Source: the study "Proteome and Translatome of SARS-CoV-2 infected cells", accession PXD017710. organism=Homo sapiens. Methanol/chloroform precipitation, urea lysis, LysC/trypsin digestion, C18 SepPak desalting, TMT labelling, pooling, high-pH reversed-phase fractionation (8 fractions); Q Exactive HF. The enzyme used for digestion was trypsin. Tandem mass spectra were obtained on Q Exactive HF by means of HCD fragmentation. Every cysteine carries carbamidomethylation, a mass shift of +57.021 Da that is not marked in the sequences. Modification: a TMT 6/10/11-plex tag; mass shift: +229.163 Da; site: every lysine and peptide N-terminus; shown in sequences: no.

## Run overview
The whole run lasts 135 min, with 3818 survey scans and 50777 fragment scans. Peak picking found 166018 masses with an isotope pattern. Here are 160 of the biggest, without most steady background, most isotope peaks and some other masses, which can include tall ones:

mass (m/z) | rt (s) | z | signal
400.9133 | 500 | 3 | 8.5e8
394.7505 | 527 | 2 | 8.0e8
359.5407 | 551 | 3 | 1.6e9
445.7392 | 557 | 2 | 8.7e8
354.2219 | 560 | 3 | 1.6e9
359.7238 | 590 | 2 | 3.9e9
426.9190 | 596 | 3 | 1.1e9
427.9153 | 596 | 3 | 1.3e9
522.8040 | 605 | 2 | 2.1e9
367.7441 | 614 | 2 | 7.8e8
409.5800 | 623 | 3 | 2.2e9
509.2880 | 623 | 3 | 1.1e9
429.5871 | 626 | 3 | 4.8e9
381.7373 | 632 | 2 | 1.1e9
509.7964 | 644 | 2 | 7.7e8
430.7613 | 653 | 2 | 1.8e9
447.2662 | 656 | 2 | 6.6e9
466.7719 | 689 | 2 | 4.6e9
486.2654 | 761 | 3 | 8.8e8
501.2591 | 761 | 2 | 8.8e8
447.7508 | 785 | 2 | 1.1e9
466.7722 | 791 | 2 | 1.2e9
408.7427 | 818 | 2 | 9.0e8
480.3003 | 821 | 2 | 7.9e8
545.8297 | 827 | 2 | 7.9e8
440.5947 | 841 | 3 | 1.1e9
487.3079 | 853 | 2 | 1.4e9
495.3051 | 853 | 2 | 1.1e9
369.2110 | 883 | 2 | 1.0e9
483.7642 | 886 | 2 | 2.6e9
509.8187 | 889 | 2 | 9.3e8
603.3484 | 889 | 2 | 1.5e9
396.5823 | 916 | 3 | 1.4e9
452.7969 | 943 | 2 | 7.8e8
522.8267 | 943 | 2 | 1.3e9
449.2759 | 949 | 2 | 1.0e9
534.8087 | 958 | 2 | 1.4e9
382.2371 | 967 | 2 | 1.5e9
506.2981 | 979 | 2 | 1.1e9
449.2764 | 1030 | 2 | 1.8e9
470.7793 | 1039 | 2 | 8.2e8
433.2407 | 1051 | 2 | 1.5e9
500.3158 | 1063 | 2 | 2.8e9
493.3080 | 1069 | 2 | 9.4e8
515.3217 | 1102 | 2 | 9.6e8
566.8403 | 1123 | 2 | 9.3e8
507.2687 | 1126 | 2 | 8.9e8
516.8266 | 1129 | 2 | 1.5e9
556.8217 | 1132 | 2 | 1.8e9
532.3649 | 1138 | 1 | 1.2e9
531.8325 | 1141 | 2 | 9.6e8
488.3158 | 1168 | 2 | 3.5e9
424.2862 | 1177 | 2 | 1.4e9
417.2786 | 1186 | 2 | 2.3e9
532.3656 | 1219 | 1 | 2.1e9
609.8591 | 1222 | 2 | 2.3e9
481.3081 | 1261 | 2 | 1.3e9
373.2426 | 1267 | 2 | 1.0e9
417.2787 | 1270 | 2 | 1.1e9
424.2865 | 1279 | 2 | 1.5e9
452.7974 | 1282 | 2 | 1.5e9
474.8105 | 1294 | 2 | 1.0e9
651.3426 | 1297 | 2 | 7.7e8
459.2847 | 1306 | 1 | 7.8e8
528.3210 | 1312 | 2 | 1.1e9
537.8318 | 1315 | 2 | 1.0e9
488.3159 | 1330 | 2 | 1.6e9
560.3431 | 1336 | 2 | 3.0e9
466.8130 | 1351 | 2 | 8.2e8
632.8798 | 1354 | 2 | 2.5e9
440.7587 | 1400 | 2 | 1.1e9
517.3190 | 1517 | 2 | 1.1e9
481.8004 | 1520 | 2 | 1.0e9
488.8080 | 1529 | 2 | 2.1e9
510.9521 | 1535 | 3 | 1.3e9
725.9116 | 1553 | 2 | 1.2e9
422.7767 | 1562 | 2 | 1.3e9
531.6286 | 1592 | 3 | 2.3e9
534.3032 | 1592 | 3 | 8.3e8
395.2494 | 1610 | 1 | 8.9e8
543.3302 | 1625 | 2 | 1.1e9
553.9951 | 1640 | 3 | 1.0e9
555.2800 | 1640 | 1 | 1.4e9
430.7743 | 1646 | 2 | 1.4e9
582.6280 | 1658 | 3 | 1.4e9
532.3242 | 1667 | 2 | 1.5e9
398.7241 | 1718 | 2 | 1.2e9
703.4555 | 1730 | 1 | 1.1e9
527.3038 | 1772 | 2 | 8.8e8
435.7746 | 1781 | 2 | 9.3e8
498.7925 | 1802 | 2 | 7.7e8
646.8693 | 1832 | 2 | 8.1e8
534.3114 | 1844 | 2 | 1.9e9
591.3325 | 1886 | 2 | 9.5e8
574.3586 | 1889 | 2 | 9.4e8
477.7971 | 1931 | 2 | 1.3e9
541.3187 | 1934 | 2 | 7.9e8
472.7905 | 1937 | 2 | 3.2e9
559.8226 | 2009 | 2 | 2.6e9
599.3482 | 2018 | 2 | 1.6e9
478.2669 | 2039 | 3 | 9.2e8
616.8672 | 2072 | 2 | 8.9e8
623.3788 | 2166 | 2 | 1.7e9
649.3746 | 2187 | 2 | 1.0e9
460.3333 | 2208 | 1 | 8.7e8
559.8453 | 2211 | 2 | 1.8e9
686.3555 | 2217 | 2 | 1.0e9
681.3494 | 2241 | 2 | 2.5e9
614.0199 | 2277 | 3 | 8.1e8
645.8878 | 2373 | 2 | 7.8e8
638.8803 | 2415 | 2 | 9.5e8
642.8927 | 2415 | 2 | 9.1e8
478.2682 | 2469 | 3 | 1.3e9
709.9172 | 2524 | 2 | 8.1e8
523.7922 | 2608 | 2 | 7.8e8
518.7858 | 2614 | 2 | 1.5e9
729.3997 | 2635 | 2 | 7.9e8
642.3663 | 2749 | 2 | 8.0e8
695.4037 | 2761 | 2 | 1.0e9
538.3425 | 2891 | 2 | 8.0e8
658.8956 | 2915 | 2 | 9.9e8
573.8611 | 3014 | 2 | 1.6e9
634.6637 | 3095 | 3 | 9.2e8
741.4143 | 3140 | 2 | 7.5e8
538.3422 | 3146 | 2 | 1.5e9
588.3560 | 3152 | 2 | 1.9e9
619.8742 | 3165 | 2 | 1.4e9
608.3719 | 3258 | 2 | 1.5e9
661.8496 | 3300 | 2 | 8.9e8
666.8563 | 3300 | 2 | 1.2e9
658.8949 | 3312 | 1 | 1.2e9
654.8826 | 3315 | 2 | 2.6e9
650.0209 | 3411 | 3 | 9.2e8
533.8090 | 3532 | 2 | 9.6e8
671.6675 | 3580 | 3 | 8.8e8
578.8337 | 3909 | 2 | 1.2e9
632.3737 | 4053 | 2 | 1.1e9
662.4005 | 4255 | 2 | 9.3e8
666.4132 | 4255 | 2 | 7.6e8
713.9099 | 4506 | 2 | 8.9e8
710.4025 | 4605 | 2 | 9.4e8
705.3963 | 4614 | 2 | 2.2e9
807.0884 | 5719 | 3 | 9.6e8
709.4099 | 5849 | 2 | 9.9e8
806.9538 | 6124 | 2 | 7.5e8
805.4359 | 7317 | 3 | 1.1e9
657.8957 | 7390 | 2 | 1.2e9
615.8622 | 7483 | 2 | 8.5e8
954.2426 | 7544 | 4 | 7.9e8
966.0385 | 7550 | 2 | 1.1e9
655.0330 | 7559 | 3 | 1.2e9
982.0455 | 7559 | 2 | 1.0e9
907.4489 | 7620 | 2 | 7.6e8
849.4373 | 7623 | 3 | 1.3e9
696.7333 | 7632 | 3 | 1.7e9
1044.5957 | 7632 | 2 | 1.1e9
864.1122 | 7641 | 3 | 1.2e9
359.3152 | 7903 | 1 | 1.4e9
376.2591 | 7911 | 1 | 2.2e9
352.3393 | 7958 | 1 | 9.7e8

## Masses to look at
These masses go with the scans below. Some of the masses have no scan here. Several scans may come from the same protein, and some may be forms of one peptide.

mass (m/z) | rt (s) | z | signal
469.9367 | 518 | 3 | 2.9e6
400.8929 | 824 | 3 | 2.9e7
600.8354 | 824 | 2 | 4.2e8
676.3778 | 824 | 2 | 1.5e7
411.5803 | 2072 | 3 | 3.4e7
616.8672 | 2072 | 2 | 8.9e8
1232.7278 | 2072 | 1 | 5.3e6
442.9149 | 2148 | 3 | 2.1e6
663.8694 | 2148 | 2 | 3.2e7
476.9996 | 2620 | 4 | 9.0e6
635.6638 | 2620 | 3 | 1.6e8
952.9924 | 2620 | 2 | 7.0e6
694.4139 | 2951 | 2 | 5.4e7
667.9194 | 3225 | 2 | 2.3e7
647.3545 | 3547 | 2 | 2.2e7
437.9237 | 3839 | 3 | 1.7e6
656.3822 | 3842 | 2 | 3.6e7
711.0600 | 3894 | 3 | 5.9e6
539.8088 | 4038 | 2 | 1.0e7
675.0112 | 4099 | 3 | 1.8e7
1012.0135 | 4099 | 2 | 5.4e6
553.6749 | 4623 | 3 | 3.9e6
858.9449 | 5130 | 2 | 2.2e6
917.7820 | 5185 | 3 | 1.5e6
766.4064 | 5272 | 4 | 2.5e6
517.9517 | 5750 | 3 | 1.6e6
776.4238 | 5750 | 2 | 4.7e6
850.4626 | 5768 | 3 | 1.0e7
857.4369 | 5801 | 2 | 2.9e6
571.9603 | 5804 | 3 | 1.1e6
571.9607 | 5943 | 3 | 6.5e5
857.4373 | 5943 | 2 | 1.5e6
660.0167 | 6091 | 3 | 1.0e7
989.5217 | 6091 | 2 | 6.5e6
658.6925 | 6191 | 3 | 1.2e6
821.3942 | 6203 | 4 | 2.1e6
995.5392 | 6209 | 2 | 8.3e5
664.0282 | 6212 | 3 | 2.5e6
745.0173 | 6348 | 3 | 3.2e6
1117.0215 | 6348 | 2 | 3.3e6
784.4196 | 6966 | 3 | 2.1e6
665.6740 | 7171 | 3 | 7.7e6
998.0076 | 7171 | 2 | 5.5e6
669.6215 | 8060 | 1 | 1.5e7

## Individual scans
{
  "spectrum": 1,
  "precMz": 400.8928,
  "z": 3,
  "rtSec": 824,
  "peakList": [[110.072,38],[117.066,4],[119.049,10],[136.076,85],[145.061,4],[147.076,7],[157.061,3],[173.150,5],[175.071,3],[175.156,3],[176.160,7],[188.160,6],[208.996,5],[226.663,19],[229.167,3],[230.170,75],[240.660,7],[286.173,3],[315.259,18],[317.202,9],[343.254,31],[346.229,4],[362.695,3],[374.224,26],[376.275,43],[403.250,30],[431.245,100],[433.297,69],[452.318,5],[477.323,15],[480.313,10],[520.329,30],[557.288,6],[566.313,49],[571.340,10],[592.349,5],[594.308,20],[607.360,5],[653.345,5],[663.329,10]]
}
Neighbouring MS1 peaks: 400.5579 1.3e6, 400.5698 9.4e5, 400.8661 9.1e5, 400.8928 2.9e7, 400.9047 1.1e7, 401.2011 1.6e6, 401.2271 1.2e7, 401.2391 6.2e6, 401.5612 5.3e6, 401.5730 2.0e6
Ion assignments: internal SG-CO at 117.066; imm. Y at 136.076; internal SG at 145.061; internal SS-CO at 147.076; internal SS-H2O at 157.061; internal SS at 175.071; whole tag at 230.170; b1 at 317.202; a2 at 346.229; b2 at 374.224; y1 at 376.275; a3 at 403.250; b3 at 431.245; y2 at 433.297; y3 at 520.329; a4 at 566.313; b4 at 594.308; y4 at 607.360; b5-H2O at 663.329
Interpretation: SGGYSSGK (prob. 0.99)
From: Protein disulfide-isomerase A6 (PDIA6, Q15084)

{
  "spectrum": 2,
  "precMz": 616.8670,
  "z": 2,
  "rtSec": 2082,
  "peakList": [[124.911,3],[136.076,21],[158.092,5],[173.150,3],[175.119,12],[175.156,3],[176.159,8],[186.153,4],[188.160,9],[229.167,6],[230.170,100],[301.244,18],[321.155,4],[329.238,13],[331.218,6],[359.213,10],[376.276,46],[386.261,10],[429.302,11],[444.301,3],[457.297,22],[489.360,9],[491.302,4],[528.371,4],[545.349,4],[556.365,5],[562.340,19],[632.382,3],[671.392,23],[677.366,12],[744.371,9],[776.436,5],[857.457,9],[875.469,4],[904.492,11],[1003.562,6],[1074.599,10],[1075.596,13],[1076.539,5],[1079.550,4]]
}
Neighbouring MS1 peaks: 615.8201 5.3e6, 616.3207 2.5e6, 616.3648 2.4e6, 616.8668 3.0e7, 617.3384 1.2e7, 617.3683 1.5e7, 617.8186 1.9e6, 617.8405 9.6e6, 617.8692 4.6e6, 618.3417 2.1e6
Ion assignments: whole tag at 230.170; a1 at 301.244; b1 at 329.238; y1 at 376.276; b2 at 386.261; a3 at 429.302; b3 at 457.297; y2 at 491.302; a4 at 528.371; b4 at 556.365; y3 at 562.340; b5 at 671.392; y4 at 677.366; y5 at 776.436; b7 at 857.457; y7 at 904.492
Interpretation: VGAVDADK (prob. 0.99)
From: Protein disulfide-isomerase A6 (PDIA6, Q15084)

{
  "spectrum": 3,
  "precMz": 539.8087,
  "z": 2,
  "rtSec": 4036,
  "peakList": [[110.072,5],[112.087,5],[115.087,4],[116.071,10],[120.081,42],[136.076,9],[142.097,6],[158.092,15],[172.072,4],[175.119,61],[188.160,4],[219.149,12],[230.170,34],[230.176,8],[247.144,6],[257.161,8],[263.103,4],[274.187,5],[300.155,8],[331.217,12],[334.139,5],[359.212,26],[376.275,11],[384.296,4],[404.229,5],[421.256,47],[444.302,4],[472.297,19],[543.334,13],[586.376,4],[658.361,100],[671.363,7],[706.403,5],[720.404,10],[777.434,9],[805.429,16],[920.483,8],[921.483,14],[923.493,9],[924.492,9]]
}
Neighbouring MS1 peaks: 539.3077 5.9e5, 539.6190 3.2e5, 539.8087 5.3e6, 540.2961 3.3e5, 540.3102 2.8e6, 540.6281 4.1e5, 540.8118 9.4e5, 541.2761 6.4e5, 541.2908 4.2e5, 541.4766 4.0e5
Ion assignments: imm. R-NH3 at 112.087; imm. F at 120.081; y1-NH3 at 158.092; y1 at 175.119; internal FV-CO at 219.149; whole tag at 230.170; internal FV at 247.144; y2-NH3 at 257.161; internal DF at 263.103; y2 at 274.187; internal LAD at 300.155; a1 at 331.217; internal ADF at 334.139; b1 at 359.212; y3-NH3 at 404.229; y3 at 421.256; a2 at 444.302; b2 at 472.297; b3 at 543.334; b4 at 658.361; y6 at 720.404; a5 at 777.434; b5 at 805.429
Interpretation: ELADFVR (prob. 0.99)
From: F-BAR domain only protein 2 (FCHO2, Q0JRZ9)

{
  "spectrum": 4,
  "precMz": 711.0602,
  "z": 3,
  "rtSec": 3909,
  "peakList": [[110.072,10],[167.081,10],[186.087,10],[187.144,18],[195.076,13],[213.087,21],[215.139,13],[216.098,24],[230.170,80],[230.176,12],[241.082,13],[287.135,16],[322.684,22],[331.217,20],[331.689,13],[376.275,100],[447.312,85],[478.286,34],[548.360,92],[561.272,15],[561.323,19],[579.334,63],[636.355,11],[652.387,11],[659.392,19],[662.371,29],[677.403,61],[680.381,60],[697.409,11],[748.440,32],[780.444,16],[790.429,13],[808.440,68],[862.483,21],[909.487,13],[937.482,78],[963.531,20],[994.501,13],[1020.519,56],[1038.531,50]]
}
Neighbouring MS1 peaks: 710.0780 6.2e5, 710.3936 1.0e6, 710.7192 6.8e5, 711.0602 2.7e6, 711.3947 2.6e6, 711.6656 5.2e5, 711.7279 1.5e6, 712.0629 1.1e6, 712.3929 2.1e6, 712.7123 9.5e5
Ion assignments: none made
Interpretation: none found

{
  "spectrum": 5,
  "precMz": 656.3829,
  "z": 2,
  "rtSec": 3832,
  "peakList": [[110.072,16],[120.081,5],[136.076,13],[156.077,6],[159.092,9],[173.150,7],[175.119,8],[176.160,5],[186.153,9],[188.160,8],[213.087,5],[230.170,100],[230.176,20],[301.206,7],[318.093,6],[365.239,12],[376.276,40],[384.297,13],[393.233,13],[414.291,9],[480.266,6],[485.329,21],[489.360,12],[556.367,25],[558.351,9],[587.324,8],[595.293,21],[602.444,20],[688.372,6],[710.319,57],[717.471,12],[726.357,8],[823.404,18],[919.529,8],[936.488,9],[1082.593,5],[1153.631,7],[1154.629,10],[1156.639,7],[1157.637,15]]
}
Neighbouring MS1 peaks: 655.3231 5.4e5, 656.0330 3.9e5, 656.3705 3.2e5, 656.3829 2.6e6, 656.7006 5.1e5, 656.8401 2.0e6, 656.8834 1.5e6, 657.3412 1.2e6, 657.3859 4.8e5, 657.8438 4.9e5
Ion assignments: imm. Y at 136.076; whole tag at 230.170; internal SDD at 318.093; a1 at 365.239; y1 at 376.276; b1 at 393.233; b2 at 480.266; y2 at 489.360; b3 at 595.293; y3 at 602.444; b4 at 710.319; y4 at 717.471; b5 at 823.404; y6 at 919.529; b6 at 936.488
Interpretation: YSDDLLK (prob. 0.99)
From: Queuosine 5'-phosphate N-glycosylase/hydrolase (QNG1, Q5T6V5)

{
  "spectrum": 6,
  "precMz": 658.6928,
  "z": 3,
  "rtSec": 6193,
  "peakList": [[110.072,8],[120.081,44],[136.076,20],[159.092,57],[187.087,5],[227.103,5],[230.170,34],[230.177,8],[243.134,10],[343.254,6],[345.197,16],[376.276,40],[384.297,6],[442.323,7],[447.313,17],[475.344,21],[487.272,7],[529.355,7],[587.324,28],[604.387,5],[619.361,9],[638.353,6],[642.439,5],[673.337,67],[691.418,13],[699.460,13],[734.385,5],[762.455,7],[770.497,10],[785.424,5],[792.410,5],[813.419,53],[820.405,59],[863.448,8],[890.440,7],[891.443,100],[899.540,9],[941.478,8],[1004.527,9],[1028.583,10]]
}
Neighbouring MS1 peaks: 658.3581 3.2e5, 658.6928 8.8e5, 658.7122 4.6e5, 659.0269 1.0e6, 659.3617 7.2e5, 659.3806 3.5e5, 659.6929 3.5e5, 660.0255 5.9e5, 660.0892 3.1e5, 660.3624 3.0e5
Ion assignments: imm. W at 159.092; whole tag at 230.170; b1 at 345.197; y1 at 376.276; y2 at 475.344; b3 at 587.324; y3 at 604.387; y4 at 691.418; y5 at 762.455; a5 at 785.424; b5 at 813.419
Interpretation: N(deam)LEPEWAAAASEVK (prob. 0.99)
From: Protein disulfide-isomerase A6 (PDIA6, Q15084)

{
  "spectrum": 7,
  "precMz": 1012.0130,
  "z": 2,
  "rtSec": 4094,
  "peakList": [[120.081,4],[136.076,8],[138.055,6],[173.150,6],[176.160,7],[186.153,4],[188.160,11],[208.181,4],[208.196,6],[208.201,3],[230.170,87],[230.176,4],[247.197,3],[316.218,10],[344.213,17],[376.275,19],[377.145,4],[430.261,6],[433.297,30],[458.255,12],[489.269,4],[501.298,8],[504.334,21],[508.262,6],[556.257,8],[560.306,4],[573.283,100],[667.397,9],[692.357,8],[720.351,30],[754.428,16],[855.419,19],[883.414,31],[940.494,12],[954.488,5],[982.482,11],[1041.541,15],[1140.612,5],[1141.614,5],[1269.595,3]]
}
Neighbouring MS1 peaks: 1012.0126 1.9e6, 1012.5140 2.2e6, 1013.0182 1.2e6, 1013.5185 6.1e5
Ion assignments: imm. F at 120.081; imm. Y at 136.076; whole tag at 230.170; a1 at 316.218; b1 at 344.213; y1 at 376.275; internal NDF at 377.145; a2 at 430.261; y2 at 433.297; b2 at 458.255; y3 at 504.334; b3-NH3 at 556.257; b3 at 573.283; y4 at 667.397; a4 at 692.357; b4 at 720.351; y5 at 754.428; a5 at 855.419; b5 at 883.414; y7 at 940.494; a6 at 954.488; b6 at 982.482; y8 at 1041.541; y9 at 1140.612; y9 isotope at 1141.614; b9 at 1269.595
Interpretation: NNDFYVTGESYAGK (prob. 0.99)
From: Probable serine carboxypeptidase CPVL (CPVL, Q9H3G5)

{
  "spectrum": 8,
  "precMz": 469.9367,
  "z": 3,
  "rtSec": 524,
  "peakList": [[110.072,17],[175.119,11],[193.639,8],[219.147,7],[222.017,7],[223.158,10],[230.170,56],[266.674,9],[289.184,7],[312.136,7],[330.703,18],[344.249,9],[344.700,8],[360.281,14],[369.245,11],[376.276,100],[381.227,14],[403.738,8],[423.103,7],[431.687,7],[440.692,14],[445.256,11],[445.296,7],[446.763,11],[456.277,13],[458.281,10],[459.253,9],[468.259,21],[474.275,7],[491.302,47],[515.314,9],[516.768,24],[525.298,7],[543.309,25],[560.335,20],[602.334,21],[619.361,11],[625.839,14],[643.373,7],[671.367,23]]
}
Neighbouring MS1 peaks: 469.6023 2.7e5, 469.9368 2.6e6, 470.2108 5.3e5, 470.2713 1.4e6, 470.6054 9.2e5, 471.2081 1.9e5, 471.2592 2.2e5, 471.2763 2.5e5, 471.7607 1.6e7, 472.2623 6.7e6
Ion assignments: b1²⁺ at 193.639; whole tag at 230.170; b4²⁺ at 344.700; y1 at 376.276; b2-NH3 at 456.277; b6²⁺ at 459.253; y2-NH3 at 474.275; y2 at 491.302; b7²⁺ at 516.768; b3-NH3 at 543.309; b3 at 560.335; y3-NH3 at 602.334; y3 at 619.361; b4-NH3 at 671.367
Interpretation: RSSQTQN(deam)K (prob. 0.99)
From: Protein SET (SET, Q01105) (or a close relative)

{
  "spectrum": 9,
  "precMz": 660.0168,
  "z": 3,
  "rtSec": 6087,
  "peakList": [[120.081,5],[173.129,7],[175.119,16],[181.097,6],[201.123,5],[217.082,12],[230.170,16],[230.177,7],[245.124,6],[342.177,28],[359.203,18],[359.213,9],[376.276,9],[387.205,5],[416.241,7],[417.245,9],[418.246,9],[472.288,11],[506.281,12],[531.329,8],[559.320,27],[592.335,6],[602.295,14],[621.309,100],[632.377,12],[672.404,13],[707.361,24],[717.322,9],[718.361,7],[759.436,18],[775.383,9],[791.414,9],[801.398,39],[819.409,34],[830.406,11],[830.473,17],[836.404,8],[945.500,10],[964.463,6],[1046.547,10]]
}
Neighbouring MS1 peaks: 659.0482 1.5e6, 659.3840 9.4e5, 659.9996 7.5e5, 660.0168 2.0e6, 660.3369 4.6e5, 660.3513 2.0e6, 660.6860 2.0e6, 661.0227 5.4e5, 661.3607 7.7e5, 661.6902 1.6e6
Ion assignments: imm. F at 120.081; internal SL-CO at 173.129; y1 at 175.119; internal SL at 201.123; internal TD at 217.082; whole tag at 230.170; y2-NH3 at 245.124; y3-NH3 at 342.177; y3 at 359.203; b1 at 359.213; y4 at 472.288; b2 at 506.281; y5 at 559.320; b3 at 621.309; y6 at 672.404; b4 at 718.361; y7 at 759.436; a5 at 791.414; b5-H2O at 801.398; b5 at 819.409; y8 at 830.473; y9 at 945.500; y10 at 1046.547
Interpretation: EFDPTITDASLSLPSR (prob. 0.99)
From: Caldesmon (CALD1, Q05682)

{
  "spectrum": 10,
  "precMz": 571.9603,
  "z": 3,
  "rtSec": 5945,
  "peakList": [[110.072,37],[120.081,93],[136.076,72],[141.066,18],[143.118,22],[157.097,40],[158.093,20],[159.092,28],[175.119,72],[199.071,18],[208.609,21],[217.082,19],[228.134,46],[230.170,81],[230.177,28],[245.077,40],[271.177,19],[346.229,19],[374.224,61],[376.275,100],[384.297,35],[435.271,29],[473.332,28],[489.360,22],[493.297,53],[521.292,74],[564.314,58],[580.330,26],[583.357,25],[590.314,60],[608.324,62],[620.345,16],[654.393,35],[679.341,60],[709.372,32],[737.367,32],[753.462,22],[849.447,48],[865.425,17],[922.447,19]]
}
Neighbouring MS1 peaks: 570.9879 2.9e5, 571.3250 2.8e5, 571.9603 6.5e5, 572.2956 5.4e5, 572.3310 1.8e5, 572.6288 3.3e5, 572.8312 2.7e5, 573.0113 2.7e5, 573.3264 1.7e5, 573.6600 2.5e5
Ion assignments: imm. F at 120.081; y1-NH3 at 158.093; y1 at 175.119; internal SE-H2O at 199.071; internal SE at 217.082; whole tag at 230.170; internal N(deam)E at 245.077; y2-NH3 at 271.177; a2 at 346.229; b2 at 374.224; y3 at 435.271; a3 at 493.297; b3 at 521.292; y4 at 564.314; a4 at 580.330; b4-H2O at 590.314; b4 at 608.324; y5 at 679.341; a5 at 709.372; b5 at 737.367; y7 at 849.447; b6 at 865.425; b7 at 922.447
Interpretation: GSFSEQGIN(deam)EFLR (prob. 0.99)
From: Protein disulfide-isomerase A6 (PDIA6, Q15084)

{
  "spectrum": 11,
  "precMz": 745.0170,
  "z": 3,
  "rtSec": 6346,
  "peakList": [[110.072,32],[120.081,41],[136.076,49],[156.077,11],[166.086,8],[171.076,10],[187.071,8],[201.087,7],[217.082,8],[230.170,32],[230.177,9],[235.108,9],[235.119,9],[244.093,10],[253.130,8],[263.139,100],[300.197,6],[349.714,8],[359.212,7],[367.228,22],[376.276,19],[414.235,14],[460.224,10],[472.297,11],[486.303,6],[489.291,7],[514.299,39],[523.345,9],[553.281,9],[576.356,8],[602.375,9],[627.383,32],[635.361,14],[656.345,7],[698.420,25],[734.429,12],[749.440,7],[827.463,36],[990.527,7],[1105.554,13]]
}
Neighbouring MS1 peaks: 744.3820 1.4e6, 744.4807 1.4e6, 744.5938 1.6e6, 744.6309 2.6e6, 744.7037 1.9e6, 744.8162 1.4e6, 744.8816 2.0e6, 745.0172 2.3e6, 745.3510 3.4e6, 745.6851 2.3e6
Ion assignments: imm. H at 110.072; imm. F at 120.081; imm. Y at 136.076; y1 at 166.086; internal GE at 187.071; internal AE at 201.087; internal DT at 217.082; whole tag at 230.170; internal QD at 244.093; y2 at 263.139; b4²⁺ at 349.714; b1 at 367.228; b5²⁺ at 414.235; a2 at 486.303; b2 at 514.299; b7²⁺ at 553.281; b3 at 627.383; b4 at 698.420; b5 at 827.463; b6 at 990.527; b7 at 1105.554
Interpretation: HFIAEYDTSTQDFGEPF (prob. 0.99)
From: Isoform 2 of Periphilin-1 (PPHLN1, Q8NEY8-2)

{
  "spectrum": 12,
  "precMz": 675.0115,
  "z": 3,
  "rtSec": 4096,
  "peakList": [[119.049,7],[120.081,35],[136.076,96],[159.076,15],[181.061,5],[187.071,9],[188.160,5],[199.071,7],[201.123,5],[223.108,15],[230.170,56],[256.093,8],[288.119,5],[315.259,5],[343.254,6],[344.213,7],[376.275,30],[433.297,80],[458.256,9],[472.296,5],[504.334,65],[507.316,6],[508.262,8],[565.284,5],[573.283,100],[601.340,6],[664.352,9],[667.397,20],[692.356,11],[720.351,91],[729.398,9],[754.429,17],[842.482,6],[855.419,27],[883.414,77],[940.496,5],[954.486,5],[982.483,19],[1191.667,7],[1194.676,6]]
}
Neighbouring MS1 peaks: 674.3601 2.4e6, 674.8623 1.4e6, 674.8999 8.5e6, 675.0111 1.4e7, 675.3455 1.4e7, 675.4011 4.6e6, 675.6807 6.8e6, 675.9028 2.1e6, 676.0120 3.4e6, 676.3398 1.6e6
The same neutral mass as scan 7, in a different charge state and at about the same time. Recurring here: scan 7's b5, b6, y1, y2, y3, y4, y5 and y7.
Ion assignments: imm. F at 120.081; imm. Y at 136.076; internal TG at 159.076; internal GE at 187.071; internal VT at 201.123; whole tag at 230.170; internal TGE at 288.119; b1 at 344.213; y1 at 376.275; y2 at 433.297; b2 at 458.256; y3 at 504.334; b3 at 573.283; y4 at 667.397; a4 at 692.356; b4 at 720.351; y5 at 754.429; a5 at 855.419; b5 at 883.414; y7 at 940.496; a6 at 954.486; b6 at 982.483
Interpretation: NNDFYVTGESYAGK (prob. 0.99)
From: Probable serine carboxypeptidase CPVL (CPVL, Q9H3G5)

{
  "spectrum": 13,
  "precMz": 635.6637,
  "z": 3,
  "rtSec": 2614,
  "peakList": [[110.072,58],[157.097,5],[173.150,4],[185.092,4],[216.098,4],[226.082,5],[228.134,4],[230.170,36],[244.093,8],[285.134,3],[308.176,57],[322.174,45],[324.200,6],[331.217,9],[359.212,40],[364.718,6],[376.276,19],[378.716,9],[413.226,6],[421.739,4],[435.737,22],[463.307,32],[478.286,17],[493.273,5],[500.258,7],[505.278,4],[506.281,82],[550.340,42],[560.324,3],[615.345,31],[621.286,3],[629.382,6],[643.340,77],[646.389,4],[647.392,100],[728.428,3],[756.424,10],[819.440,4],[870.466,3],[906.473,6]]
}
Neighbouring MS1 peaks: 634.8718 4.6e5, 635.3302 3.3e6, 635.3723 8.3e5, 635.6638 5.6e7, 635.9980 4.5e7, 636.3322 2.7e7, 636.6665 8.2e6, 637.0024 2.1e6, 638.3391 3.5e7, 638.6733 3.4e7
Ion assignments: imm. H at 110.072; internal PS-CO at 157.097; internal PS at 185.092; internal NE-CO at 216.098; internal NE-H2O at 226.082; internal LN at 228.134; whole tag at 230.170; internal NE at 244.093; internal FH at 285.134; b3²⁺ at 322.174; y4²⁺ at 324.200; a1 at 331.217; b1 at 359.212; y1 at 376.276; b4²⁺ at 378.716; b5²⁺ at 435.737; y2 at 463.307; a2 at 478.286; b6²⁺ at 500.258; b2 at 506.281; y3 at 550.340; a3 at 615.345; b9-NH3²⁺ at 621.286; y4-H2O at 629.382; b3 at 643.340; y4 at 647.392; a4 at 728.428; b4 at 756.424; y6 at 819.440; b5 at 870.466; y7 at 906.473
Interpretation: EFHLNESGDPSSK (prob. 0.99)
From: Protein SET (SET, Q01105) (or a close relative)

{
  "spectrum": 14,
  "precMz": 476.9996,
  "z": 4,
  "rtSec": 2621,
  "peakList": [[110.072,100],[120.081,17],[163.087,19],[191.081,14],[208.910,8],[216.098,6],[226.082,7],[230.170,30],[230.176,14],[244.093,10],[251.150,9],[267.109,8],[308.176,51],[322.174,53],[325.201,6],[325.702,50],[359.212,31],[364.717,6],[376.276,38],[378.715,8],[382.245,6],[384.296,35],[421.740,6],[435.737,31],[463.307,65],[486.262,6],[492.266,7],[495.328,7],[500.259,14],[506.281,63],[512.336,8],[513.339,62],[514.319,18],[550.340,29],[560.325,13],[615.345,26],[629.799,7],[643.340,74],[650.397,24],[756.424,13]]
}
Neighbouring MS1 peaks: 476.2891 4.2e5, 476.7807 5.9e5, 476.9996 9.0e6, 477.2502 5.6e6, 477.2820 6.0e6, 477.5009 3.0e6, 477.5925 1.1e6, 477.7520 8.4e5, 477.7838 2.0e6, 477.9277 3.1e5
The same neutral mass as scan 13, in a different charge state and at about the same time. Shared peaks include scan 13's b3²⁺, b4, b4²⁺, b5²⁺, b6²⁺, y1, y2 and y3.
Ion assignments: imm. H at 110.072; imm. F at 120.081; internal NE-CO at 216.098; internal NE-H2O at 226.082; whole tag at 230.170; internal NE at 244.093; internal HL at 251.150; b3²⁺ at 322.174; b1 at 359.212; y1 at 376.276; b4²⁺ at 378.715; b5²⁺ at 435.737; y2 at 463.307; b6²⁺ at 500.259; b2 at 506.281; y3 at 550.340; a3 at 615.345; b9²⁺ at 629.799; b3 at 643.340; b4 at 756.424
Interpretation: EFHLNESGDPSSK (prob. 0.99)
From: Protein SET (SET, Q01105) (or a close relative)

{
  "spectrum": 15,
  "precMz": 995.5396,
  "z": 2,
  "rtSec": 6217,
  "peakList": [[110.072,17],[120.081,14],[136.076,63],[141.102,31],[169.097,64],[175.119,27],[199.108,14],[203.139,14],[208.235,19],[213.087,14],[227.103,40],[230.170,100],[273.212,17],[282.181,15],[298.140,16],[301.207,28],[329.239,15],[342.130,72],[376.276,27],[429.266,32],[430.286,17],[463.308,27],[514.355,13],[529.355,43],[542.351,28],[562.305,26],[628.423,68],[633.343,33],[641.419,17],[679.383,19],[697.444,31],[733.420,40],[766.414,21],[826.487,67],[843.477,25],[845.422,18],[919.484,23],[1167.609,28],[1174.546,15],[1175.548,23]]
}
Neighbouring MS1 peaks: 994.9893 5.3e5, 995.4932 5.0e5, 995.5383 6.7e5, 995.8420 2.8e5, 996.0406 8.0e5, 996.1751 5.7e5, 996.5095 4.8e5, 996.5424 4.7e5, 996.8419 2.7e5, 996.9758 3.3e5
Ion assignments: y1 at 175.119; whole tag at 230.170; a1 at 273.212; b1 at 301.207; b3 at 429.266; a4 at 514.355; b4 at 542.351; b5 at 641.419; y7 at 733.420; b7 at 843.477; y9 at 919.484
Interpretation: AAGLVSDLDADSGLTLSR (prob. 0.90)
From: Threonine--tRNA ligase, mitochondrial (TARS2, Q9BW92)

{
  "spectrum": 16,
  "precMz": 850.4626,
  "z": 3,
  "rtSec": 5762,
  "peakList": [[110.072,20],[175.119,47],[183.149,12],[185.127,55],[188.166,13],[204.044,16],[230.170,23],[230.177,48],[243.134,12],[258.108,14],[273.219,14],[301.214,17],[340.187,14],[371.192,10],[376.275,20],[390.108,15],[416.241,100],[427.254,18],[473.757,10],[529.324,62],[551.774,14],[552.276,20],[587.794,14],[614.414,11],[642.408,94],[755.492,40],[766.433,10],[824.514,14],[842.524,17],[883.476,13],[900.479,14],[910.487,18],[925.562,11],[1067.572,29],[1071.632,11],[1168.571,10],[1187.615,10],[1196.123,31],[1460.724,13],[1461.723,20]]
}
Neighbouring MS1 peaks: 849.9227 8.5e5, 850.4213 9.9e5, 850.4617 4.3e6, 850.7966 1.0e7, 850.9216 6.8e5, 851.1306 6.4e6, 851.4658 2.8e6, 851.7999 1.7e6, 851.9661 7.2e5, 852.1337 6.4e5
Ion assignments: none made
Interpretation: no peptide assigned

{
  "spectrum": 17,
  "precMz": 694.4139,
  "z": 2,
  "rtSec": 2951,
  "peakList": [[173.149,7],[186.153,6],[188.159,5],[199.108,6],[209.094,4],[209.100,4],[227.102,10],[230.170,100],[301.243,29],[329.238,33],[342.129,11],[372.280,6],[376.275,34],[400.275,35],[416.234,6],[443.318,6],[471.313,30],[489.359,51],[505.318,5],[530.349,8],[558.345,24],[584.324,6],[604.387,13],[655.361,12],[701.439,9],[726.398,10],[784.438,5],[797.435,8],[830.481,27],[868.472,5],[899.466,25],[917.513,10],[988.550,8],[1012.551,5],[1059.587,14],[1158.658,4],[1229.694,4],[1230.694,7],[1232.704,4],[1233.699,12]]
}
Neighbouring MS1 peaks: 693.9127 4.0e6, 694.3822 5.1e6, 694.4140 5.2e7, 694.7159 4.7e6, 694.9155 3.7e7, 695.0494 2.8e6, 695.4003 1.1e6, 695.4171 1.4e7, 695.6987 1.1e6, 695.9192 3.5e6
Ion assignments: internal PE-CO at 199.108; internal PE-H2O at 209.094; internal PE at 227.102; whole tag at 230.170; a1 at 301.243; b1 at 329.238; internal PED at 342.129; a2 at 372.280; y1 at 376.275; b2 at 400.275; a3 at 443.318; b3 at 471.313; y2 at 489.359; a4 at 530.349; b4 at 558.345; y3 at 604.387; b6 at 784.438; y5 at 830.481; b7 at 899.466; y6 at 917.513; y7 at 988.550; b8 at 1012.551; y8 at 1059.587
Interpretation: VAASPEDIK (prob. 0.99)
From: Small ribosomal subunit protein mS27 (MRPS27, Q92552)

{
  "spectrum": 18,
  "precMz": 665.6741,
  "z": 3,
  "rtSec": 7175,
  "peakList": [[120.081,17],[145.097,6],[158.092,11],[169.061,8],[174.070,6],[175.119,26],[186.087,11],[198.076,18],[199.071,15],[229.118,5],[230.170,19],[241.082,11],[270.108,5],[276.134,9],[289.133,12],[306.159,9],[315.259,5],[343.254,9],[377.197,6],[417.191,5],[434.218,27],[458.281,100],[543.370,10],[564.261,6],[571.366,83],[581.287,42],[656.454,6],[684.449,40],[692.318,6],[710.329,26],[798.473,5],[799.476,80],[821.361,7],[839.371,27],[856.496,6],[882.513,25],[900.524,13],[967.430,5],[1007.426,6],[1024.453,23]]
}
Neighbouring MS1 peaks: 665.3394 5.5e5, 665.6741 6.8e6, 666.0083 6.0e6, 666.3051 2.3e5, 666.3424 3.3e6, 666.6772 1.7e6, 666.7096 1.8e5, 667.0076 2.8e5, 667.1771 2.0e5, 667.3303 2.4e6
Ion assignments: imm. F at 120.081; y1-NH3 at 158.092; y1 at 175.119; internal GQ at 186.087; internal DI at 229.118; whole tag at 230.170; internal FGA at 276.134; y2-NH3 at 289.133; y2 at 306.159; a1 at 315.259; b1 at 343.254; y3 at 377.197; y4-NH3 at 417.191; y4 at 434.218; b2 at 458.281; a3 at 543.370; y5-NH3 at 564.261; b3 at 571.366; y5 at 581.287; a4 at 656.454; b4 at 684.449; y6-H2O at 692.318; y6 at 710.329; b5 at 799.476; y7-H2O at 821.361; y7 at 839.371; b6-H2O at 882.513; b6 at 900.524; y8 at 967.430; y9-NH3 at 1007.426; y9 at 1024.453
Interpretation: LDILDTAGQEEFGAMR (prob. 0.99)
From: Ras-related protein R-Ras (RRAS, P10301) (or a close relative)

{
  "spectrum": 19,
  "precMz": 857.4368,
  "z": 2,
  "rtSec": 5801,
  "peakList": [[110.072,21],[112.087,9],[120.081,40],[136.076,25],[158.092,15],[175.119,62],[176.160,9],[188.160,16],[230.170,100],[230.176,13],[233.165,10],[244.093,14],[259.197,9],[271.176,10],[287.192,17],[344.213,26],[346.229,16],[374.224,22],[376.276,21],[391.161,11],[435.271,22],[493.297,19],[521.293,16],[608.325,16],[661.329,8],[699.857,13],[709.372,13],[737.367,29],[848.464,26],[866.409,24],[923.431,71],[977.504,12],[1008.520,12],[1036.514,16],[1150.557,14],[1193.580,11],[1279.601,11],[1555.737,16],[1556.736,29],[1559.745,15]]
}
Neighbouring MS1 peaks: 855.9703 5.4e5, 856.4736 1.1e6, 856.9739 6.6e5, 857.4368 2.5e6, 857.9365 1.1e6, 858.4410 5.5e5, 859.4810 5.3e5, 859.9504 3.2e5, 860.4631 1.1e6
The same neutral mass as scan 10, at another charge, but 2 min earlier. A modification may sit on another residue here, which would move the fragments between the two sites. The peaks in common include scan 10's b2, b3, b4, b5, y1 and y3.
Ion assignments: imm. R-NH3 at 112.087; imm. F at 120.081; y1-NH3 at 158.092; y1 at 175.119; whole tag at 230.170; internal NE at 244.093; a1 at 259.197; y2-NH3 at 271.176; b1 at 287.192; a2 at 346.229; b2 at 374.224; internal NEF at 391.161; y3 at 435.271; a3 at 493.297; b3 at 521.293; b4 at 608.325; y5-NH3 at 661.329; a5 at 709.372; b5 at 737.367; y7 at 848.464; b6 at 866.409; b7 at 923.431; y8 at 977.504; a8 at 1008.520; b8 at 1036.514; b9 at 1150.557; y10 at 1193.580; b10 at 1279.601
Interpretation: GSFSEQ(deam)GINEFLR (prob. 0.99)
From: Protein disulfide-isomerase A6 (PDIA6, Q15084)

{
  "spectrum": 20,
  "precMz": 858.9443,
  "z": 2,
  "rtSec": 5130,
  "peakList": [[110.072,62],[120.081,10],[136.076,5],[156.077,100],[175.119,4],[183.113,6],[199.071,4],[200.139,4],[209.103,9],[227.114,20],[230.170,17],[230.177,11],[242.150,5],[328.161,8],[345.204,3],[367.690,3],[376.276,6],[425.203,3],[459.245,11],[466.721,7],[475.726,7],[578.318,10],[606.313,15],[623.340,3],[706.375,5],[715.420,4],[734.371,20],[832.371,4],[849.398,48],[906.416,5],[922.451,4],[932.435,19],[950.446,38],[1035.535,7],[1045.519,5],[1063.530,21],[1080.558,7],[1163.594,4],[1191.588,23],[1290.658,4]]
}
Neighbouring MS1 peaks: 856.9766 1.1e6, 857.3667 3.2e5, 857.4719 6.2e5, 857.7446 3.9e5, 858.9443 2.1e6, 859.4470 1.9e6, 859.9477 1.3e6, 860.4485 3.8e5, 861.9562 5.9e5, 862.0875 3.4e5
Ion assignments: imm. H at 110.072; imm. F at 120.081; y1 at 156.077; y2-H2O at 209.103; y2 at 227.114; whole tag at 230.170; internal LQ at 242.150; y3 at 328.161; b1 at 345.204; b2 at 459.245; a3 at 578.318; b3 at 606.313; a4 at 706.375; b4 at 734.371; b5-NH3 at 832.371; b5 at 849.398; a6 at 922.451; b6-H2O at 932.435; b6 at 950.446; a7 at 1035.535; b7-H2O at 1045.519; b7 at 1063.530; a8 at 1163.594; b8 at 1191.588; b9 at 1290.658
Interpretation: DNFQDTLQVVTAH (prob. 0.99)
From: Endothelin-converting enzyme 1 (ECE1, P42892)

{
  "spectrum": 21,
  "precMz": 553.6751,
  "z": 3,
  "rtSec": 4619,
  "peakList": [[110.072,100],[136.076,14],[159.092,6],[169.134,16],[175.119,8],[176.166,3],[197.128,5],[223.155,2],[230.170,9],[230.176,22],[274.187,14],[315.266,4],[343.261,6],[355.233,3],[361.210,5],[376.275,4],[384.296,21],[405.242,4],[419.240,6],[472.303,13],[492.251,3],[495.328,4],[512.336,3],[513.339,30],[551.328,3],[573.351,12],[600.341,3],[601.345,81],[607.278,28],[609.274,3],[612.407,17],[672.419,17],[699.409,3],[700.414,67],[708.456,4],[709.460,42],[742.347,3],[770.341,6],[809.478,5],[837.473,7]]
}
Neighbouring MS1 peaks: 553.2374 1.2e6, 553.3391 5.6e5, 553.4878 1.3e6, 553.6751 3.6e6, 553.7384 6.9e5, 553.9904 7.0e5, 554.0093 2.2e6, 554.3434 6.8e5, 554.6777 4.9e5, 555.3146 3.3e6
Ion assignments: none made
Interpretation: unidentified

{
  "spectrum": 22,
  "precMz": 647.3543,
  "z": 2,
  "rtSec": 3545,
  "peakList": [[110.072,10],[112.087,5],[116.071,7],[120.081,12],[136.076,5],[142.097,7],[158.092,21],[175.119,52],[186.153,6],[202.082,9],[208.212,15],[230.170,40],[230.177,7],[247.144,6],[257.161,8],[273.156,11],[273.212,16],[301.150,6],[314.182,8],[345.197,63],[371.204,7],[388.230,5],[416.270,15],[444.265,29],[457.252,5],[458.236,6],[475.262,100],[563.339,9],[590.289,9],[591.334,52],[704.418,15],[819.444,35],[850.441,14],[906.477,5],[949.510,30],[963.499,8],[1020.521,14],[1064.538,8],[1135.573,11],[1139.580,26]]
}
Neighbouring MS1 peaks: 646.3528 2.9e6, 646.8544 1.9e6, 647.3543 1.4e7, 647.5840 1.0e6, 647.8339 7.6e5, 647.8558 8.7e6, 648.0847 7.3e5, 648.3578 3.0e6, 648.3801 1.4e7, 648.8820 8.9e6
Ion assignments: imm. R-NH3 at 112.087; imm. F at 120.081; y1-NH3 at 158.092; y1 at 175.119; internal SGG at 202.082; whole tag at 230.170; internal VF at 247.144; y2-NH3 at 257.161; internal SGGV at 301.150; y3-NH3 at 314.182; b1 at 345.197; y4-NH3 at 371.204; y4 at 388.230; a2 at 416.270; b2 at 444.265; y5-H2O at 457.252; y5-NH3 at 458.236; y5 at 475.262; a3 at 563.339; y6 at 590.289; b3 at 591.334; b4 at 704.418; b5 at 819.444; y8 at 850.441; b6 at 906.477; y9 at 949.510; b7 at 963.499; b8 at 1020.521
Interpretation: DVFIDSGGVR (prob. 0.99)
From: Queuosine 5'-phosphate N-glycosylase/hydrolase (QNG1, Q5T6V5)

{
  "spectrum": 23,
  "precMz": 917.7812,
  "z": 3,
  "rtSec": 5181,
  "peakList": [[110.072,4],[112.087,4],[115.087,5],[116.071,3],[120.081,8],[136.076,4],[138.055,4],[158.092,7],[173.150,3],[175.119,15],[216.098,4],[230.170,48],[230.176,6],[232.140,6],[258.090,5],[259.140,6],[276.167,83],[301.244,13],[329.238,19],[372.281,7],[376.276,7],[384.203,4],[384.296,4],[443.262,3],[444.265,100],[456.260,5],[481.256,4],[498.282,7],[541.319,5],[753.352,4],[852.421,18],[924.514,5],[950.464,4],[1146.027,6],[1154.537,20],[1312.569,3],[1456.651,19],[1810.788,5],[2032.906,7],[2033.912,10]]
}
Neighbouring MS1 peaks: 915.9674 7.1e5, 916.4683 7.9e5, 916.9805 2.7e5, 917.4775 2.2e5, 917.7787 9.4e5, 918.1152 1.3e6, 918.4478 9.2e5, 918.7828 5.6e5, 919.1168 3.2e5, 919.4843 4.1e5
Ion assignments: imm. R-NH3 at 112.087; imm. F at 120.081; y1-NH3 at 158.092; y1 at 175.119; internal QS at 216.098; whole tag at 230.170; internal PC at 258.090; y2-NH3 at 259.140; y2 at 276.167; a1 at 301.244; b1 at 329.238; b2 at 444.265; internal PPFR at 498.282; b3 at 541.319; y6 at 753.352; y7 at 852.421; b6-NH3 at 924.514; b14²⁺ at 950.464; y19-NH3²⁺ at 1146.027; y19²⁺ at 1154.537; y11 at 1312.569; y15 at 1810.788
Interpretation: VDPPFRPCLQSEEDVSQFDTR (prob. 0.90)
From: Ribosomal protein S6 kinase beta-2 (RPS6KB2, Q9UBS0)

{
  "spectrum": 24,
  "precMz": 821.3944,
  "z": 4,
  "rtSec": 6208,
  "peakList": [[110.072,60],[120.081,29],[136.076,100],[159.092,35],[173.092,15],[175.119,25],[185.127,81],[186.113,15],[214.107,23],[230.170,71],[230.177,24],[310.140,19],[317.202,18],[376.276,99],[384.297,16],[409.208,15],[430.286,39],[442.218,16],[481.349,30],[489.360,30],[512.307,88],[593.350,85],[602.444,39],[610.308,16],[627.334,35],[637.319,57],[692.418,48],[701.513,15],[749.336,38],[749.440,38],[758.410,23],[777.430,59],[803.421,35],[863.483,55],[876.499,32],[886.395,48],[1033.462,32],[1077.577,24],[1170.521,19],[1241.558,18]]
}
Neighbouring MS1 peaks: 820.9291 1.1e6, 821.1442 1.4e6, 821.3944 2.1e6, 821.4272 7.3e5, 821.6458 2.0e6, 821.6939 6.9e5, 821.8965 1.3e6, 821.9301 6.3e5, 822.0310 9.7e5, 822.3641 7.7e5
Ion assignments: none made
Interpretation: not identified

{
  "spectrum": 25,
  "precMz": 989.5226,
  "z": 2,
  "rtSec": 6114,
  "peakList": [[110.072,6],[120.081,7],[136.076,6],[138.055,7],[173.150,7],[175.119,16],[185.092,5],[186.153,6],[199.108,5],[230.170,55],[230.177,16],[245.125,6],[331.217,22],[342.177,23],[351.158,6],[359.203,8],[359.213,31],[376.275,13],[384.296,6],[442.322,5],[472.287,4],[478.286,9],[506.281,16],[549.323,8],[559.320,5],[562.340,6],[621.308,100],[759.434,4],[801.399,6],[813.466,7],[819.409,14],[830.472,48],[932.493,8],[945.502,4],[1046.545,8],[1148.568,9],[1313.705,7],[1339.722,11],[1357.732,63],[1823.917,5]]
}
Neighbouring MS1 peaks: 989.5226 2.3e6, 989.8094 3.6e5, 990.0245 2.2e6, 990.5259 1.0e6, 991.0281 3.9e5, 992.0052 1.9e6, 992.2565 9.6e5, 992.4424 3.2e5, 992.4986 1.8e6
Same neutral mass as scan 9, in a different charge state and at about the same time. The peaks in common include scan 9's y1, y3, y4, y5, y7, y8, y9 and y10.
Ion assignments: imm. F at 120.081; y1 at 175.119; internal PS at 185.092; internal PT at 199.108; whole tag at 230.170; y2-NH3 at 245.125; a1 at 331.217; y3-NH3 at 342.177; y3 at 359.203; b1 at 359.213; y4 at 472.287; a2 at 478.286; b2 at 506.281; y5 at 559.320; b3 at 621.308; y7 at 759.434; b5-H2O at 801.399; b5 at 819.409; y8 at 830.472; b6 at 932.493; y9 at 945.502; y10 at 1046.545; b8 at 1148.568; y13-H2O at 1339.722; y13 at 1357.732
Interpretation: EFDPTITDASLSLPSR (prob. 0.99)
From: Caldesmon (CALD1, Q05682)

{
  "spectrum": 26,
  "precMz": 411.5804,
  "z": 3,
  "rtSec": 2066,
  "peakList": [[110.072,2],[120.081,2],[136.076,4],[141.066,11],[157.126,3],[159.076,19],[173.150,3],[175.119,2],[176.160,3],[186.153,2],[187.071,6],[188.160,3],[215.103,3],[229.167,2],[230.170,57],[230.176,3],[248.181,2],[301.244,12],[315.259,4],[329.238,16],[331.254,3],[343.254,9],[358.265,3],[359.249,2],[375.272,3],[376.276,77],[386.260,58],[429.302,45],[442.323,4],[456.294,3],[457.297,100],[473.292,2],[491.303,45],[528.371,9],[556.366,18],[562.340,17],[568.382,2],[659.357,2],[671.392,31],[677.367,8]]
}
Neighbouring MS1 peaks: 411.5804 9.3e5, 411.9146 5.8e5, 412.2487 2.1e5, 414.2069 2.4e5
Same neutral mass as scan 2, at another charge and at about the same time. Recurring here: that scan's b2, b3, b4, b5, y1, y2, y3 and y4.
Ion assignments: internal DA-CO at 159.076; internal DA at 187.071; internal VD at 215.103; whole tag at 230.170; a1 at 301.244; b1 at 329.238; a2 at 358.265; y1-NH3 at 359.249; y1 at 376.276; b2 at 386.260; a3 at 429.302; b3 at 457.297; y2-H2O at 473.292; y2 at 491.303; a4 at 528.371; b4 at 556.366; y3 at 562.340; y4-H2O at 659.357; b5 at 671.392; y4 at 677.367
Interpretation: VGAVDADK (prob. 0.99)
From: Protein disulfide-isomerase A6 (PDIA6, Q15084)

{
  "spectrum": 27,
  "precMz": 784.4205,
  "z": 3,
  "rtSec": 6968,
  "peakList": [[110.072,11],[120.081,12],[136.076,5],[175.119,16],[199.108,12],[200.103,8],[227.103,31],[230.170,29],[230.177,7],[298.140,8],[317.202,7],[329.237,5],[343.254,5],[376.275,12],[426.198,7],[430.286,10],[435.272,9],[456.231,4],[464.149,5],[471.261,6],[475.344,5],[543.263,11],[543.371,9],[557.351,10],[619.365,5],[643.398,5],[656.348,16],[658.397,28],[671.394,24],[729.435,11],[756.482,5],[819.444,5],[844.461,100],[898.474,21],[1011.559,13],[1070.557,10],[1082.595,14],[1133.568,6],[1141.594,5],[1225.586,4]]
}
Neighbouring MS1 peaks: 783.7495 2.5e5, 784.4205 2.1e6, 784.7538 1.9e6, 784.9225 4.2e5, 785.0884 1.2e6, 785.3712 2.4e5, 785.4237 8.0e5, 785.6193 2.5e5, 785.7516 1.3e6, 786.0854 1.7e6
Ion assignments: imm. H at 110.072; y1 at 175.119; internal PE-CO at 199.108; internal AQ at 200.103; internal PE at 227.103; whole tag at 230.170; internal PEA at 298.140; b1 at 317.202; internal PEAQ at 426.198; b2 at 430.286; y4 at 456.231; y5 at 543.263; b3 at 543.371; y6 at 656.348; b4 at 658.397; b5 at 729.435; b6 at 844.461; y8 at 898.474; y9 at 1011.559; b8 at 1070.557; y10 at 1082.595; b9 at 1141.594
Interpretation: SILDADPEAQALLEISGHSR (prob. 0.99)
From: MTOR-associated protein MEAK7 (MEAK7, Q6P9B6)

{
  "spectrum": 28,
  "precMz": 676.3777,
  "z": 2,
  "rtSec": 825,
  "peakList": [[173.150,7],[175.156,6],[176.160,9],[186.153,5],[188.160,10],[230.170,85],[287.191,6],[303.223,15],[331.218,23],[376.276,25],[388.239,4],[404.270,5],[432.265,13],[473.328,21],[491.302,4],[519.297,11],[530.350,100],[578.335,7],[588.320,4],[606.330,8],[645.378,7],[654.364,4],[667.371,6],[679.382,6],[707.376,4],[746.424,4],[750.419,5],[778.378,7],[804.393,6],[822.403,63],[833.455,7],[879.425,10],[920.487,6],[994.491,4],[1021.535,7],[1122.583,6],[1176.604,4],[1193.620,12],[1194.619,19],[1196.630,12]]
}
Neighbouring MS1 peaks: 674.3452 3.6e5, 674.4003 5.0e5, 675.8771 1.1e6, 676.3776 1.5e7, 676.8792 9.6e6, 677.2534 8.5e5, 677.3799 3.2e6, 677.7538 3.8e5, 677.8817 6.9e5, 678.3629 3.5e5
Ion assignments: whole tag at 230.170; a1 at 303.223; b1 at 331.218; y1 at 376.276; a2 at 404.270; b2 at 432.265; y2 at 473.328; a3 at 491.302; b3 at 519.297; y3 at 530.350; a4 at 578.335; b4-H2O at 588.320; b4 at 606.330; y4 at 645.378; parent-H2O²⁺ at 667.371; a5 at 679.382; b5 at 707.376; y5 at 746.424; b6-H2O at 804.393; b6 at 822.403; y6 at 833.455; b7 at 879.425; y7 at 920.487; y8 at 1021.535
Interpretation: TTSSTDGPK (prob. 0.99)
From: CCR4-NOT transcription complex subunit 2 (CNOT2, Q9NZN8)

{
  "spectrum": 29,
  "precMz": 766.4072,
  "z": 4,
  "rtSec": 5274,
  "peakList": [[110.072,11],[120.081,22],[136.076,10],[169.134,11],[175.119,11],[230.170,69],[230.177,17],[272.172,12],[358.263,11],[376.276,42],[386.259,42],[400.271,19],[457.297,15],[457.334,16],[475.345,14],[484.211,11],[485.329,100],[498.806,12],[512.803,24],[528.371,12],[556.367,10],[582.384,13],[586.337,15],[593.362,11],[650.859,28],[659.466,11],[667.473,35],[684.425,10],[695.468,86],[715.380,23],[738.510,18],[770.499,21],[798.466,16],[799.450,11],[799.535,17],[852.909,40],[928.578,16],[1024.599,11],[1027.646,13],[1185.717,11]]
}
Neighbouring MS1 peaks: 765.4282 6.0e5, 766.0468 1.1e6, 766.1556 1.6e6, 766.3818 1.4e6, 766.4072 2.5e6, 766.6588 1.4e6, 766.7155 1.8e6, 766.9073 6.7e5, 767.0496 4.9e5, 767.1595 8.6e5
Ion assignments: imm. F at 120.081; y1 at 175.119; whole tag at 230.170; y2 at 272.172; y5²⁺ at 400.271; b7²⁺ at 512.803; internal GIK at 528.371; b8²⁺ at 586.337; y9²⁺ at 593.362; b9²⁺ at 650.859; b10²⁺ at 715.380; y5 at 799.535; b12²⁺ at 852.909; y6 at 928.578; b7 at 1024.599; y7 at 1027.646; y9 at 1185.717
Interpretation: ERPGLIEFEECDTASAVEGIKPR at M+1 (prob. 0.99)
From: F-BAR domain only protein 2 (FCHO2, Q0JRZ9)

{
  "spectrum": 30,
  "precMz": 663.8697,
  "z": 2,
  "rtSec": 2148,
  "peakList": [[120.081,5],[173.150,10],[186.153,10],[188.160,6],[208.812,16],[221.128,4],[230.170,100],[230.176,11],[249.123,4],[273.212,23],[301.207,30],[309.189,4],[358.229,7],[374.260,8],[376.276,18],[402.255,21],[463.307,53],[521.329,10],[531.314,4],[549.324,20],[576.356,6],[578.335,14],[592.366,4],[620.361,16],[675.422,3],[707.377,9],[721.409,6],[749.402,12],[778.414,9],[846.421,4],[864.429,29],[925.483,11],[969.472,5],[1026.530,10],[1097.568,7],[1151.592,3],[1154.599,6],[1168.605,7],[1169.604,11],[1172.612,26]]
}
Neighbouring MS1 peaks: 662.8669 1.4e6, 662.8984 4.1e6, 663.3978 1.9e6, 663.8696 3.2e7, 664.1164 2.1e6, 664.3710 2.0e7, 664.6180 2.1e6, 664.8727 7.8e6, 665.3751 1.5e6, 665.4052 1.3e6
Ion assignments: imm. F at 120.081; internal TF-CO at 221.128; whole tag at 230.170; internal TF at 249.123; a1 at 273.212; b1 at 301.207; a2 at 374.260; y1 at 376.276; b2 at 402.255; y2 at 463.307; a3 at 521.329; b3-H2O at 531.314; b3 at 549.324; y3 at 578.335; a4 at 592.366; b4 at 620.361; y4 at 707.377; a5 at 721.409; b5 at 749.402; y5 at 778.414; b6-H2O at 846.421; b6 at 864.429; y6 at 925.483; y7 at 1026.530
Interpretation: ATFAEDSK (prob. 0.99)
From: Endothelin-converting enzyme 1 (ECE1, P42892)

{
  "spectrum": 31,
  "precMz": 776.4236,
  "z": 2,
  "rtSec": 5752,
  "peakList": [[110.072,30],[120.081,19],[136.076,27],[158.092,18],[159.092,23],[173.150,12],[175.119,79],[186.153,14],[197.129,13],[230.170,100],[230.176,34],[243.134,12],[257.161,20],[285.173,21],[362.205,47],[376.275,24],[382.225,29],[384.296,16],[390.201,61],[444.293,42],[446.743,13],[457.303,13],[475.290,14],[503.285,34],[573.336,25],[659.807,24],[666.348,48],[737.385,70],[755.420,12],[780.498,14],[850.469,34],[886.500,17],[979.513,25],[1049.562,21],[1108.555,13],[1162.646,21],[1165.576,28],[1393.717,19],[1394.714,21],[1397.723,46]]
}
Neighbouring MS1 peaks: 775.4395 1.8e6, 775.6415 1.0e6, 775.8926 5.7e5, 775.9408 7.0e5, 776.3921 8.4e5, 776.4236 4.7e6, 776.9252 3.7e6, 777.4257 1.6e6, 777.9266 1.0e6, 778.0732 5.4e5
Ion assignments: imm. Y at 136.076; y1-NH3 at 158.092; y1 at 175.119; whole tag at 230.170; internal LE at 243.134; y2-NH3 at 257.161; a1 at 362.205; b1 at 390.201; y4 at 444.293; a2 at 475.290; b2 at 503.285; y5 at 573.336; b3 at 666.348; b4 at 737.385; b5 at 850.469; y8 at 886.500; b6 at 979.513; y9 at 1049.562; b7 at 1108.555; y10 at 1162.646; b8 at 1165.576
Interpretation: CLYALEEGIVR (prob. 0.99)
From: Large ribosomal subunit protein bL27m (MRPL27, Q9P0M9)

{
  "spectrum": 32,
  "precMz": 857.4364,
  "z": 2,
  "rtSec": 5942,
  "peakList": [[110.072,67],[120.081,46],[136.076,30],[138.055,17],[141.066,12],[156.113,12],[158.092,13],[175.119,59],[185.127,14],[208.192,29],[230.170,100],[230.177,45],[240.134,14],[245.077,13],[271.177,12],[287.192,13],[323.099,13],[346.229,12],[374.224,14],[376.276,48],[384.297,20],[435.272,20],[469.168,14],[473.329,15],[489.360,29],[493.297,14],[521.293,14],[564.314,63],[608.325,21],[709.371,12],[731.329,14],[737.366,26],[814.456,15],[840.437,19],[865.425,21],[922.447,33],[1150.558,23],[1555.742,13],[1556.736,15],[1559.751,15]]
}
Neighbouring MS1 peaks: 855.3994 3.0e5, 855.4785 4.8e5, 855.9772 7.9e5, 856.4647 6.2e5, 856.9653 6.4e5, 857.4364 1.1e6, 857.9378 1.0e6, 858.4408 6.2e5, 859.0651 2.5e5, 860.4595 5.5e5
Same precursor as scan 19, but 2 min later. A modification may sit on another residue here, which would move the fragments between the two sites. Shared peaks include scan 19's b1, b2, b3, b4, b5, b9, y1 and y3.
Ion assignments: imm. F at 120.081; y1-NH3 at 158.092; y1 at 175.119; whole tag at 230.170; internal N(deam)E at 245.077; y2-NH3 at 271.177; b1 at 287.192; a2 at 346.229; b2 at 374.224; y3 at 435.272; a3 at 493.297; b3 at 521.293; y4 at 564.314; b4 at 608.325; a5 at 709.371; b5 at 737.366; b6 at 865.425; b7 at 922.447; b9 at 1150.558
Interpretation: GSFSEQGIN(deam)EFLR (prob. 0.99)
From: Protein disulfide-isomerase A6 (PDIA6, Q15084)

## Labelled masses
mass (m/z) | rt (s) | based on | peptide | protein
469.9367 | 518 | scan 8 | RSSQTQN(deam)K | SET (or a close relative)
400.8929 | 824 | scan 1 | SGGYSSGK | PDIA6
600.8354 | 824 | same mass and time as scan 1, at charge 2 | SGGYSSGK | PDIA6
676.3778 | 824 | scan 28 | TTSSTDGPK | CNOT2
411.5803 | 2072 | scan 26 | VGAVDADK | PDIA6
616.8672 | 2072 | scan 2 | VGAVDADK | PDIA6
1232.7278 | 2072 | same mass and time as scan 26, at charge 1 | VGAVDADK | PDIA6
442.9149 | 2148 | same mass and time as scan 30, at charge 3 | ATFAEDSK | ECE1
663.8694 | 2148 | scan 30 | ATFAEDSK | ECE1
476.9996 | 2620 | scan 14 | EFHLNESGDPSSK | SET (or a close relative)
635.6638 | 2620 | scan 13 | EFHLNESGDPSSK | SET (or a close relative)
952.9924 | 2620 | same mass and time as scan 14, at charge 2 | EFHLNESGDPSSK | SET (or a close relative)
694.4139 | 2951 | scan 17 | VAASPEDIK | MRPS27
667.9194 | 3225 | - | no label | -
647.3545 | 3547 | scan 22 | DVFIDSGGVR | QNG1
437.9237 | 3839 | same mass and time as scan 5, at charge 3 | YSDDLLK | QNG1
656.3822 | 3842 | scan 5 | YSDDLLK | QNG1
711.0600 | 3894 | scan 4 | no label | -
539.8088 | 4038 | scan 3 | ELADFVR | FCHO2
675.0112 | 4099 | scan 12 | NNDFYVTGESYAGK | CPVL
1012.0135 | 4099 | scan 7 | NNDFYVTGESYAGK | CPVL
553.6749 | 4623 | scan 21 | no label | -
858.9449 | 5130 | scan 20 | DNFQDTLQVVTAH | ECE1
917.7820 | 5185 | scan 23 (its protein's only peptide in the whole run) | VDPPFRPCLQSEEDVSQFDTR | RPS6KB2 (rests on one peptide)
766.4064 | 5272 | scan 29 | ERPGLIEFEECDTASAVEGIKPR at M+1 | FCHO2
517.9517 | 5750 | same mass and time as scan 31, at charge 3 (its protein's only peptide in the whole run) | CLYALEEGIVR | MRPL27 (rests on one peptide)
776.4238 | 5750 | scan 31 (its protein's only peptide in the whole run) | CLYALEEGIVR | MRPL27 (rests on one peptide)
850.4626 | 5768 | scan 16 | no label | -
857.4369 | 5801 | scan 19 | GSFSEQ(deam)GINEFLR | PDIA6
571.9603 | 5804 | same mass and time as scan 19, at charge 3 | GSFSEQ(deam)GINEFLR | PDIA6
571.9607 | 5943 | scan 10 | GSFSEQGIN(deam)EFLR | PDIA6
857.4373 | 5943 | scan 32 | GSFSEQGIN(deam)EFLR | PDIA6
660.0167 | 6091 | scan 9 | EFDPTITDASLSLPSR | CALD1
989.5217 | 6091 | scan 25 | EFDPTITDASLSLPSR | CALD1
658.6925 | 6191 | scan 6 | N(deam)LEPEWAAAASEVK | PDIA6
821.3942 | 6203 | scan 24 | no label | -
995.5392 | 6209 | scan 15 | AAGLVSDLDADSGLTLSR | TARS2
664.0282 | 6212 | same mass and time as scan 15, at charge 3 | AAGLVSDLDADSGLTLSR | TARS2
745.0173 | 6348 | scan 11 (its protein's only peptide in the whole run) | HFIAEYDTSTQDFGEPF | PPHLN1 (rests on one peptide)
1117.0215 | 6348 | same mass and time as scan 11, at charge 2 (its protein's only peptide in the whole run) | HFIAEYDTSTQDFGEPF | PPHLN1 (rests on one peptide)
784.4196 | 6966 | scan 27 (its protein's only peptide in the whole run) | SILDADPEAQALLEISGHSR | MEAK7 (rests on one peptide)
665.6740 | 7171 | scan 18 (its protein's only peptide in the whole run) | LDILDTAGQEEFGAMR | RRAS (or a close relative) (rests on one peptide)
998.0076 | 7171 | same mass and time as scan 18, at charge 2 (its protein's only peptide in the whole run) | LDILDTAGQEEFGAMR | RRAS (or a close relative) (rests on one peptide)
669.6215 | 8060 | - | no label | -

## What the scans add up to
- Scans 1, 2, 6, 10, 19, 26 and 32: 4 peptides of Protein disulfide-isomerase A6 (PDIA6, Q15084). These scans cover residues 78-85, 143-150, 195-208 and 374-386 of its 440 residues.
- Scans 3 and 29: 2 peptides of F-BAR domain only protein 2 (FCHO2, Q0JRZ9). These scans cover residues 34-40 and 263-285 of its 810 residues.
- Scans 5 and 22: 2 peptides of Queuosine 5'-phosphate N-glycosylase/hydrolase (QNG1, Q5T6V5). These scans cover residues 20-29 and 254-260 of its 341 residues.
- Scans 8, 13 and 14: 2 peptides of Protein SET (SET, Q01105). These scans cover residues 155-167 and 182-189 of its 290 residues. Each could also come from a close relative.
- Scans 20 and 30: 2 peptides of Endothelin-converting enzyme 1 (ECE1, P42892). These scans cover residues 218-230 and 454-461 of its 770 residues.